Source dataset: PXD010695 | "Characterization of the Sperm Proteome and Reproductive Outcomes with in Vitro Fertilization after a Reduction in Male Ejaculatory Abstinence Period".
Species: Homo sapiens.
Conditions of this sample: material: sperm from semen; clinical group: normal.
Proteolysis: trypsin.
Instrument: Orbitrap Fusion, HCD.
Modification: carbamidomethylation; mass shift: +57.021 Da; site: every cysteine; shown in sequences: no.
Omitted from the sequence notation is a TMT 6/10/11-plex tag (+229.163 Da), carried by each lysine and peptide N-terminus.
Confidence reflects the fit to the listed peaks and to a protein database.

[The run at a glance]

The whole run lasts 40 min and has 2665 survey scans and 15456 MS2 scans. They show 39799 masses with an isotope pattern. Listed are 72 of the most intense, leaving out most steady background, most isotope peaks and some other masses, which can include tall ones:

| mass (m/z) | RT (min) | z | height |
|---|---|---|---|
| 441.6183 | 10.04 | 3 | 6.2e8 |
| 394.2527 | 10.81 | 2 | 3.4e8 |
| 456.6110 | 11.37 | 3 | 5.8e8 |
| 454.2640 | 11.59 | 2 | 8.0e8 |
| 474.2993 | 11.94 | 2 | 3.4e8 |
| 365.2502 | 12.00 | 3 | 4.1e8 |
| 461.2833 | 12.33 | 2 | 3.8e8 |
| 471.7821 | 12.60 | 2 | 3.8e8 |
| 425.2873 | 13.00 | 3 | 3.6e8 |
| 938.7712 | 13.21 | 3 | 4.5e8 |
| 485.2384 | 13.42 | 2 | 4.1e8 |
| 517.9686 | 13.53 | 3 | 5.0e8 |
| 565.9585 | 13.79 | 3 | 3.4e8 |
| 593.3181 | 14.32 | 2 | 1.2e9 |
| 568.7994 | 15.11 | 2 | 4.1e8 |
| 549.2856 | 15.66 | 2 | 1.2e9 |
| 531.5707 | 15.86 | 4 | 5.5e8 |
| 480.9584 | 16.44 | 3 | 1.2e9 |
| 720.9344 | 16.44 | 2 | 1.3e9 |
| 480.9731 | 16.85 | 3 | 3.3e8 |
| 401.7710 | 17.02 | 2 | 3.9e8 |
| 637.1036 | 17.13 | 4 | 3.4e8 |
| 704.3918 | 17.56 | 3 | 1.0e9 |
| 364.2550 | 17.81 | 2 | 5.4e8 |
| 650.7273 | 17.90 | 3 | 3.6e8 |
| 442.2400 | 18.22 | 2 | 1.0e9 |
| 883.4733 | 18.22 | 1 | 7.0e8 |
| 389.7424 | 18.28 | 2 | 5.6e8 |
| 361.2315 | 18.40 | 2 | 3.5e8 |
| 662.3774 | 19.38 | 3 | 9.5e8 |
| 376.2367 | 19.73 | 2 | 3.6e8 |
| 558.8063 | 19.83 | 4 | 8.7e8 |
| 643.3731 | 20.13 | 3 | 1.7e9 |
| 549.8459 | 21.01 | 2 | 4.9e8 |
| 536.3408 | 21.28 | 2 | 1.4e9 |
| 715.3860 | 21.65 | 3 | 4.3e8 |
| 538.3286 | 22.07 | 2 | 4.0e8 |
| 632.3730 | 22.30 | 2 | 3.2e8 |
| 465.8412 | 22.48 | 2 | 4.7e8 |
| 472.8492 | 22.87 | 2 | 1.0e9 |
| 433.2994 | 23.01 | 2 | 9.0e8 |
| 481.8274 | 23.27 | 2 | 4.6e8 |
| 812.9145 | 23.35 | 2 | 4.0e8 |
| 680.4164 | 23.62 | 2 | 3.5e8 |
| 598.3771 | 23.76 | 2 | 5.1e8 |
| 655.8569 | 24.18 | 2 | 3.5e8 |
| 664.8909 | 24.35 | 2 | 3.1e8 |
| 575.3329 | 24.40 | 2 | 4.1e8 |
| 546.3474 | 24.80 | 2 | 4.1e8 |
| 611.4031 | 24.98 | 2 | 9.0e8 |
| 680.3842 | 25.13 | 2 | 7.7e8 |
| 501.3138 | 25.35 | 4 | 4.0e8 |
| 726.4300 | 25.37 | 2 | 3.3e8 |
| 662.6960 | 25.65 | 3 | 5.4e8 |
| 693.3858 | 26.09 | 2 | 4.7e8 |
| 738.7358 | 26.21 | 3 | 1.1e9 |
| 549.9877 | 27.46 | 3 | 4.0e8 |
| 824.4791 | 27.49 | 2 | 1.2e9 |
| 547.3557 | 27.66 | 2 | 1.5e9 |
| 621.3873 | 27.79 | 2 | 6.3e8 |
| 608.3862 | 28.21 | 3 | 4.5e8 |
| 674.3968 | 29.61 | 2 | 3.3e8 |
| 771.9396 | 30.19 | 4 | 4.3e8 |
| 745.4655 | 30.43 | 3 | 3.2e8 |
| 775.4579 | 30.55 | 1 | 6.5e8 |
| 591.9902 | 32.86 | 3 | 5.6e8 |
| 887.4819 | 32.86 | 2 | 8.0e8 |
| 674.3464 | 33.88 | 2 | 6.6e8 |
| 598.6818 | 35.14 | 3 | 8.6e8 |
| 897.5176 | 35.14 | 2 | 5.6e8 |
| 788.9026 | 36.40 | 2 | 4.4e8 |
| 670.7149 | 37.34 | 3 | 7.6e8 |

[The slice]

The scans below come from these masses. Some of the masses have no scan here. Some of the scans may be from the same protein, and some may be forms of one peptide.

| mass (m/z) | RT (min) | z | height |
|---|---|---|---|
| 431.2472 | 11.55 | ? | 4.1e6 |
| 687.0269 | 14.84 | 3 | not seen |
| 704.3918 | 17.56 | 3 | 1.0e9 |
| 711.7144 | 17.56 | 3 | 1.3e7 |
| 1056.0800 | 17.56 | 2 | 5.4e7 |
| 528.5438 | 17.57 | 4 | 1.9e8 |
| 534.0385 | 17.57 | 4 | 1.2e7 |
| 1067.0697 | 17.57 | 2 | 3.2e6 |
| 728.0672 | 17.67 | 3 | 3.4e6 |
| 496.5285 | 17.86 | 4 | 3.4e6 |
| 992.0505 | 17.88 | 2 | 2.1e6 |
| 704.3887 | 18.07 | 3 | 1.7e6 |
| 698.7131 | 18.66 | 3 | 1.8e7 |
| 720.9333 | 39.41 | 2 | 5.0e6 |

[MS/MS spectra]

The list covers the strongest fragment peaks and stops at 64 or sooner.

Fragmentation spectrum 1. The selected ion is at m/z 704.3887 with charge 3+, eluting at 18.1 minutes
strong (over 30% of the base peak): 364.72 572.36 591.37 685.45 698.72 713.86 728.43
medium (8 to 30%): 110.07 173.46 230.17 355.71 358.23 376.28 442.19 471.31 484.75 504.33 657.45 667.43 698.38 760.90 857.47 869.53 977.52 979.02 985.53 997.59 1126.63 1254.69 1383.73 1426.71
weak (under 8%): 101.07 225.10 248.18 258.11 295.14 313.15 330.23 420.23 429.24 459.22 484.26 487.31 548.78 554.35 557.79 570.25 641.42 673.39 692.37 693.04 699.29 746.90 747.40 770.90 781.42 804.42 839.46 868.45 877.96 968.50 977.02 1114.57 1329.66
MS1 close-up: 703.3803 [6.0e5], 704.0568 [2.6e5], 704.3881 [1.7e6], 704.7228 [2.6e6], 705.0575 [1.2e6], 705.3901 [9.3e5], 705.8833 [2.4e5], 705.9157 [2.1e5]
Best candidate: QITIPSQEQEHSQK
Confidence: confident
Alternatives: none
Ions assigned: 376.28 y1; 504.33 y2; 591.37 y3; 728.43 y4; 364.72 y4 2+; 857.47 y5; 429.24 y5 2+; 985.53 y6; 1114.57 y7; 557.79 y7 2+; 1329.66 y9; 1426.71 y10; 713.86 y10 2+; 358.23 b1; 471.31 b2; 572.36 b3; 685.45 b4; 869.53 b6; 997.59 b7; 1126.63 b8; 1254.69 b9; 1383.73 b10; 760.90 b11 2+; 804.42 b12 2+; 868.45 b13 2+; 487.31 y2-NH3; 355.71 y4-H2O 2+; 839.46 y5-H2O; 420.23 y5-H2O 2+; 968.50 y6-NH3; 484.26 y6-H2O 2+; 484.75 y6-NH3 2+; 548.78 y7-H2O 2+; 554.35 b3-H2O; 667.43 b4-H2O; 330.23 a1; 657.45 a4; 698.38 p-H2O 3+; 698.72 p-NH3 3+; 225.10 HS internal; 258.11 QE internal; 295.14 PSQ-H2O internal; 313.15 PSQ internal; 442.19 PSQE internal; 570.25 PSQEQ internal; 699.29 PSQEQE internal; 101.07 Imm-Q; 110.07 Imm-H; 230.17 whole tag

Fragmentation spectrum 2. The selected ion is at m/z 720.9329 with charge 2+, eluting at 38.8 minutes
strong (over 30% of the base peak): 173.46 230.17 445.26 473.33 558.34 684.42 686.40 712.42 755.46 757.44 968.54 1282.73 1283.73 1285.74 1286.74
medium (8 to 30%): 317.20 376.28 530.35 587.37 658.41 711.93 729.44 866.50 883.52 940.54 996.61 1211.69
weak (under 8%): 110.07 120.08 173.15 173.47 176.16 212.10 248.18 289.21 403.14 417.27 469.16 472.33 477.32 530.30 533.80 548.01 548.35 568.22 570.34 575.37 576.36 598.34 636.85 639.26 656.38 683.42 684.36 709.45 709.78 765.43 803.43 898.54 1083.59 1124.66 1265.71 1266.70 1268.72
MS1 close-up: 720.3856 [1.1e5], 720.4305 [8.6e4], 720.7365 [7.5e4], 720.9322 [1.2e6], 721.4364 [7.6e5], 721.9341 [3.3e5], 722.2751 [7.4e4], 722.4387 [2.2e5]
Best candidate: SQIQAPNPK
Confidence: confident
Alternatives: none
Ions assigned: 376.28 y1; 473.33 y2; 587.37 y3; 684.42 y4; 755.46 y5; 883.52 y6; 996.61 y7; 1124.66 y8; 317.20 b1; 445.26 b2; 558.34 b3; 686.40 b4; 757.44 b5; 968.54 b7; 570.34 y3-NH3; 866.50 y6-NH3; 289.21 a1; 417.27 a2; 530.35 a3; 729.44 a5; 940.54 a7; 711.93 p-H2O 2+; 712.42 p-NH3 2+; 212.10 PN internal; 230.17 whole tag

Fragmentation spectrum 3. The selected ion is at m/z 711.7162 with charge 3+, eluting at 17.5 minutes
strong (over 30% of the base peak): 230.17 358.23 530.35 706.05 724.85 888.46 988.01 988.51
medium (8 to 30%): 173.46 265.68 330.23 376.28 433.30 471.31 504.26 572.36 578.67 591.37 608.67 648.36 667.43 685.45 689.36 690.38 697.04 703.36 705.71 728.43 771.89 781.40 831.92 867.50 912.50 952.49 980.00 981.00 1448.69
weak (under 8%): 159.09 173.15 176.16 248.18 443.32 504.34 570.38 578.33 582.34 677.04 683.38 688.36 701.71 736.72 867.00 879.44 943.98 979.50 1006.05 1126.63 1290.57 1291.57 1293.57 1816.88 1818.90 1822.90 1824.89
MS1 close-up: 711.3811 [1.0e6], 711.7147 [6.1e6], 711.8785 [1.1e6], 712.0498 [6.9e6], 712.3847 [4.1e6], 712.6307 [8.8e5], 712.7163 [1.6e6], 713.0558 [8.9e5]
Against scan 1, the neutral mass is about 21.98 Da heavier. Recurring here: scan 1's b2, b3, b4, b8, y1, y2, y3 and y4. Moved by the same mass, divided by the ion's charge: scan 1's b11 2+ to 771.89, y10 to 1448.69, y10 2+ to 724.85.
Best candidate: QITIPSQEQEHSQK and a sodium ion in place of a proton (+21.982 Da), position not fixed by the fragments
Confidence: probable
Alternatives: none
Ions assigned: 376.28 y1; 504.34 y2; 591.37 y3; 728.43 y4; 504.26 y6 2+; 1448.69 y10; 724.85 y10 2+; 781.40 y11 2+; 831.92 y12 2+; 888.46 y13 2+; 358.23 b1; 471.31 b2; 572.36 b3; 685.45 b4; 1126.63 b8; 771.89 b11 2+; 667.43 b4-H2O; 330.23 a1; 443.32 a2; 705.71 p-H2O 3+; 706.05 p-NH3 3+; 230.17 whole tag

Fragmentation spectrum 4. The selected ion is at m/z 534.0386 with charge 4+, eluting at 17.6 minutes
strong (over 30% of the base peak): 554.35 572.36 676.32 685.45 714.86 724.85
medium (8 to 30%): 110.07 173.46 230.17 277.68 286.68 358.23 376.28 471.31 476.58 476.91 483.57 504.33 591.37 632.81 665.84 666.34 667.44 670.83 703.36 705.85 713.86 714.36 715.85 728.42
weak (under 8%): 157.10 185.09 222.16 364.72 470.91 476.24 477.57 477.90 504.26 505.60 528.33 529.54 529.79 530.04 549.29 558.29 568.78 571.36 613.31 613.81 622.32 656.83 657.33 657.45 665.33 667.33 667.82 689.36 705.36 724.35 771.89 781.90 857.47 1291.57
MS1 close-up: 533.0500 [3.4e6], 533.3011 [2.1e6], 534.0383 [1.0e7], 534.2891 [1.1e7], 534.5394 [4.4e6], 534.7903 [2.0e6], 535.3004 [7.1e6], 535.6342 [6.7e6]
The same neutral mass as scan 3, in a different charge state and at about the same time. A modification may sit on another residue here, which would move the fragments between the two sites. Shared peaks include scan 3's b3, b4, b11 2+, y1, y2, y3, y4 and y10 2+.
Best candidate: QITIPSQEQEHSQK with a sodium ion in place of a proton (+21.982 Da) (unlocalised)
Confidence: probable
Alternatives: none
Ions assigned: 376.28 y1; 504.33 y2; 591.37 y3; 728.42 y4; 364.72 y4 2+; 857.47 y5; 568.78 y7 2+; 632.81 y8 2+; 676.32 y9 2+; 724.85 y10 2+; 483.57 y10 3+; 358.23 b1; 471.31 b2; 572.36 b3; 685.45 b4; 771.89 b11 2+; 715.85 y10-H2O 2+; 554.35 b3-H2O; 667.44 b4-H2O; 657.45 a4; 529.54 p-H2O 4+; 529.79 p-NH3 4+; 157.10 PS-CO internal; 185.09 PS internal; 110.07 Imm-H; 230.17 whole tag; 530.04 p-NH3 4+ isotope

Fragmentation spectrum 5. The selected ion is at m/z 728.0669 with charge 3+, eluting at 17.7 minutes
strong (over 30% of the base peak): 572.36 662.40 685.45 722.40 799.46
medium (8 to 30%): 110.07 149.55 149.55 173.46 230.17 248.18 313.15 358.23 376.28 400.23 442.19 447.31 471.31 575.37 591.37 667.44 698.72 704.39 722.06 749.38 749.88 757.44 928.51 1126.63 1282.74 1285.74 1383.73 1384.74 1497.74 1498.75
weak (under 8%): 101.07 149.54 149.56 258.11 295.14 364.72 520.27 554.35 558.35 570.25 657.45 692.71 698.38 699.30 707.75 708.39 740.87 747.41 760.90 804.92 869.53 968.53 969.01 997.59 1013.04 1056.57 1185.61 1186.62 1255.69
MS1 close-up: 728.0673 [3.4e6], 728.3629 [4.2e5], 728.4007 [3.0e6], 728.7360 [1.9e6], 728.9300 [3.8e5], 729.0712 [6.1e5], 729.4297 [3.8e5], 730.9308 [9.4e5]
Compared with scan 1, this peptide measures about 71.03 Da heavier. Shared peaks include scan 1's b2, b3, b4, b6, b7, b8, b10 and b11 2+. Moved by the same mass, divided by the ion's charge: scan 1's y1 to 447.31 (y2 here), y2 to 575.37 (y3 here), y3 to 662.40 (y4 here), y4 to 799.46 (y5 here), y4 2+ to 400.23 (y5 2+ here).
Best candidate: QITIPSQEQEHSQKA
Confidence: confident
Alternatives: none
Ions assigned: 447.31 y2; 575.37 y3; 662.40 y4; 799.46 y5; 400.23 y5 2+; 928.51 y6; 1056.57 y7; 1185.61 y8; 1497.74 y11; 749.38 y11 2+; 358.23 b1; 471.31 b2; 572.36 b3; 685.45 b4; 869.53 b6; 997.59 b7; 1126.63 b8; 1383.73 b10; 760.90 b11 2+; 558.35 y3-NH3; 520.27 y7-NH3 2+; 740.87 y11-NH3 2+; 554.35 b3-H2O; 667.44 b4-H2O; 657.45 a4; 722.06 p-H2O 3+; 722.40 p-NH3 3+; 258.11 QE internal; 295.14 PSQ-H2O internal; 313.15 PSQ internal; 442.19 PSQE internal; 570.25 PSQEQ internal; 699.30 PSQEQE internal; 101.07 Imm-Q; 110.07 Imm-H; 230.17 whole tag; 749.88 y11 2+ isotope; 1186.62 y8 isotope; 1384.74 b10 isotope; 1498.75 y11 isotope

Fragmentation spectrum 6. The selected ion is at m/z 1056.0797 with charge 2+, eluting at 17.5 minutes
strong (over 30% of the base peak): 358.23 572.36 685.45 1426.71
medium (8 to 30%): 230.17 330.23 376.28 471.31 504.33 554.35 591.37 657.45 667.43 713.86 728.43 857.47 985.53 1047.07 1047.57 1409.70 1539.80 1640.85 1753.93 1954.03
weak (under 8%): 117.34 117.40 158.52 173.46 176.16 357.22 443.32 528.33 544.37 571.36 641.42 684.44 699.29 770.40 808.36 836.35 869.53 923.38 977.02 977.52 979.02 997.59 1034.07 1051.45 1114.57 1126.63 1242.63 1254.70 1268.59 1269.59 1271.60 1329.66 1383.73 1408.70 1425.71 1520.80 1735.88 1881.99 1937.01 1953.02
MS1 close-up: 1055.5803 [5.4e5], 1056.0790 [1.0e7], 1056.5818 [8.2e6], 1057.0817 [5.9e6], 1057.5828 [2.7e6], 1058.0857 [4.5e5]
The same neutral mass as scan 1, at another charge. Recurring here: that scan's y3, y4, y5, y6, y7, y9, y10 and y10 2+.
Best candidate: QITIPSQEQEHSQK
Confidence: confident
Alternatives: none
Ions assigned: 376.28 y1; 504.33 y2; 591.37 y3; 728.43 y4; 857.47 y5; 985.53 y6; 1114.57 y7; 1242.63 y8; 1329.66 y9; 1426.71 y10; 713.86 y10 2+; 1539.80 y11; 770.40 y11 2+; 1640.85 y12; 1753.93 y13; 358.23 b1; 471.31 b2; 572.36 b3; 685.45 b4; 869.53 b6; 997.59 b7; 1126.63 b8; 1254.70 b9; 1383.73 b10; 1520.80 b11; 1735.88 b13; 1408.70 y10-H2O; 1409.70 y10-NH3; 554.35 b3-H2O; 667.43 b4-H2O; 330.23 a1; 443.32 a2; 544.37 a3; 657.45 a4; 1047.07 p-H2O 2+; 1047.57 p-NH3 2+; 699.29 PSQEQE internal; 230.17 whole tag

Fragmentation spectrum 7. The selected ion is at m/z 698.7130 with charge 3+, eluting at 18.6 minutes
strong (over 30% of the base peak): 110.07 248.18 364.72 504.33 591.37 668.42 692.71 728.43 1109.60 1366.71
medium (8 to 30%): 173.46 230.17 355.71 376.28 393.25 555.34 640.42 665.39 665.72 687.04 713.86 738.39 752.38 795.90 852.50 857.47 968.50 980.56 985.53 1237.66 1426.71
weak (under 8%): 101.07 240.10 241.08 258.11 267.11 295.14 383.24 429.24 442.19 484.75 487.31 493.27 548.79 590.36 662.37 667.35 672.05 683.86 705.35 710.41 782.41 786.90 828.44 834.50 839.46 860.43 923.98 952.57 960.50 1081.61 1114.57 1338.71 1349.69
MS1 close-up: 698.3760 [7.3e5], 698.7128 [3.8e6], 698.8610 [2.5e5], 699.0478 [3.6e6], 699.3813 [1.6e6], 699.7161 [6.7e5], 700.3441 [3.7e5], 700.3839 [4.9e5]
Compared with scan 1, the neutral mass is about 17.03 Da lighter. Shared peaks include that scan's y4, y4 2+, y5, y5 2+, y6, y7, y10 and y10 2+. Shifted by that mass: that scan's b3 to 555.34, b4 to 668.42, b6 to 852.50, b7 to 980.56, b8 to 1109.60.
Best candidate: Q[Ammonia-loss]ITIPSQEQEHSQK
Confidence: likely
Alternatives: none
Ions assigned: 376.28 y1; 504.33 y2; 591.37 y3; 728.43 y4; 364.72 y4 2+; 857.47 y5; 429.24 y5 2+; 985.53 y6; 493.27 y6 2+; 1114.57 y7; 1426.71 y10; 713.86 y10 2+; 555.34 b3; 668.42 b4; 852.50 b6; 980.56 b7; 1109.60 b8; 1237.66 b9; 1366.71 b10; 752.38 b11 2+; 795.90 b12 2+; 487.31 y2-NH3; 710.41 y4-H2O; 355.71 y4-H2O 2+; 839.46 y5-H2O; 968.50 y6-NH3; 484.75 y6-NH3 2+; 548.79 y7-H2O 2+; 705.35 y10-NH3 2+; 834.50 b6-H2O; 1349.69 b10-NH3; 786.90 b12-H2O 2+; 640.42 a4; 1081.61 a8; 1338.71 a10; 692.71 p-H2O 3+; 240.10 QE-H2O internal; 258.11 QE internal; 267.11 EH internal; 442.19 PSQE internal; 101.07 Imm-Q; 110.07 Imm-H; 230.17 whole tag

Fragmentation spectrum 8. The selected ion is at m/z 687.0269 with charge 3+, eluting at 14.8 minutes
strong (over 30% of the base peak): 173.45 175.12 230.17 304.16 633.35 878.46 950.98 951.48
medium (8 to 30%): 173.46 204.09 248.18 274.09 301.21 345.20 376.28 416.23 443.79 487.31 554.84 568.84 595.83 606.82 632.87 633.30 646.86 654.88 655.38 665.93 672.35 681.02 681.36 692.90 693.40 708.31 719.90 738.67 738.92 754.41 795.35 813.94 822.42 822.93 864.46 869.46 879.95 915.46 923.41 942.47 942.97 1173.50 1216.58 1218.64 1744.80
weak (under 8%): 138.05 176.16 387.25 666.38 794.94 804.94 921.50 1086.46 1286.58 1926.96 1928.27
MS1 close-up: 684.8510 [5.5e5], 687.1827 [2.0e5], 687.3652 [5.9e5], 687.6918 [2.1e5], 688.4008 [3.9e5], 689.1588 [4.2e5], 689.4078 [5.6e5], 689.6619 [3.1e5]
Best candidate: AN[Deamidated]KISYQSSSTEER
Confidence: confident
Alternatives: none
Ions assigned: 175.12 y1; 304.16 y2; 708.31 y6; 795.35 y7; 923.41 y8; 1086.46 y9; 1173.50 y10; 1286.58 y11; 822.42 y12 2+; 879.95 y13 2+; 301.21 b1; 416.23 b2; 387.25 b3 2+; 443.79 b4 2+; 487.31 b5 2+; 568.84 b6 2+; 632.87 b7 2+; 719.90 b9 2+; 813.94 b11 2+; 878.46 b12 2+; 754.41 b10-H2O 2+; 804.94 b11-H2O 2+; 869.46 b12-H2O 2+; 681.02 p-H2O 3+; 681.36 p-NH3 3+; 230.17 whole tag; 822.93 y12 2+ isotope

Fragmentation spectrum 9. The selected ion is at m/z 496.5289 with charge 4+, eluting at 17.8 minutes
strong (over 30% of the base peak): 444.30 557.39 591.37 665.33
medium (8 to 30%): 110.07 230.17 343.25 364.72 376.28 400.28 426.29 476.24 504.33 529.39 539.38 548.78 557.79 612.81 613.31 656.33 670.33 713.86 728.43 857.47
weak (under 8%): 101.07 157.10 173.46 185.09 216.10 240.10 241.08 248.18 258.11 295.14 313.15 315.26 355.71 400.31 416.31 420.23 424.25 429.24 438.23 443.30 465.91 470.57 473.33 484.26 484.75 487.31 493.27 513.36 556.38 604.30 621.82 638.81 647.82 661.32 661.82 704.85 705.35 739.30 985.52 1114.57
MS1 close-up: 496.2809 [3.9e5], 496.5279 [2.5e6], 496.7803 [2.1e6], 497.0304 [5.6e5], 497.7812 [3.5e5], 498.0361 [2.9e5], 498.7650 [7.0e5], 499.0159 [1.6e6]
Relative to scan 1, this peptide measures about 128.06 Da lighter. Shared peaks include scan 1's y4, y4 2+, y5, y5 2+, y6, y7, y7 2+ and y10 2+. Moved by the same mass: that scan's b2 to 343.25 (b1 here), b3 to 444.30 (b2 here), b4 to 557.39 (b3 here).
Best candidate: ITIPSQEQEHSQK
Confidence: confident
Alternatives: none
Ions assigned: 376.28 y1; 504.33 y2; 591.37 y3; 728.43 y4; 364.72 y4 2+; 857.47 y5; 429.24 y5 2+; 985.52 y6; 493.27 y6 2+; 1114.57 y7; 557.79 y7 2+; 621.82 y8 2+; 665.33 y9 2+; 713.86 y10 2+; 476.24 y10 3+; 343.25 b1; 444.30 b2; 557.39 b3; 487.31 y2-NH3; 355.71 y4-H2O 2+; 420.23 y5-H2O 2+; 484.26 y6-H2O 2+; 484.75 y6-NH3 2+; 548.78 y7-H2O 2+; 612.81 y8-H2O 2+; 613.31 y8-NH3 2+; 656.33 y9-H2O 2+; 704.85 y10-H2O 2+; 705.35 y10-NH3 2+; 426.29 b2-H2O; 539.38 b3-H2O; 315.26 a1; 416.31 a2; 529.39 a3; 157.10 PS-CO internal; 185.09 PS internal; 216.10 SQ internal; 240.10 QE-H2O internal; 258.11 QE internal; 295.14 PSQ-H2O internal; 313.15 PSQ internal; 101.07 Imm-Q; 110.07 Imm-H; 230.17 whole tag

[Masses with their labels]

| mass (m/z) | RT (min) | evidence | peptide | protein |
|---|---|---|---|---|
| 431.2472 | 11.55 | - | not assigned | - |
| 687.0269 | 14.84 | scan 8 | AN[Deamidated]KISYQSSSTEER | SEMG1 |
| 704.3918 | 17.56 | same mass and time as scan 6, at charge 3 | QITIPSQEQEHSQK | SEMG1 |
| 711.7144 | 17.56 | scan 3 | QITIPSQEQEHSQK plus a sodium ion in place of a proton (+21.982 Da), site not determined | SEMG1 |
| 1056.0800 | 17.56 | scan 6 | QITIPSQEQEHSQK | SEMG1 |
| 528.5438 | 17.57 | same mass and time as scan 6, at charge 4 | QITIPSQEQEHSQK | SEMG1 |
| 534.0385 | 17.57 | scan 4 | QITIPSQEQEHSQK + a sodium ion in place of a proton (+21.982 Da) (site open) | SEMG1 |
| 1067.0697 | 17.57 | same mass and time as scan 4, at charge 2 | QITIPSQEQEHSQK with a sodium ion in place of a proton (+21.982 Da) (unlocalised) | SEMG1 |
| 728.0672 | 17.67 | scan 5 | QITIPSQEQEHSQKA | SEMG1 |
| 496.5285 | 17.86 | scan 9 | ITIPSQEQEHSQK | SEMG1 |
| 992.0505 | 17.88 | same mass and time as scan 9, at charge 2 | ITIPSQEQEHSQK | SEMG1 |
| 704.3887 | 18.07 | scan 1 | QITIPSQEQEHSQK | SEMG1 |
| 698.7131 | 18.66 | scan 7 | Q[Ammonia-loss]ITIPSQEQEHSQK (uncertain) | SEMG1, if the peptide is right |
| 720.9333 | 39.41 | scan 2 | SQIQAPNPK | SEMG1 |

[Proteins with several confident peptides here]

- Scans 1, 2, 3, 4, 5, 6, 8 and 9: 5 peptides of Semenogelin-1 (SEMG1, P04279). These scans cover residues 283-296, 329-343 and 386-394 of its 462 residues. Scan 7 may belong here too.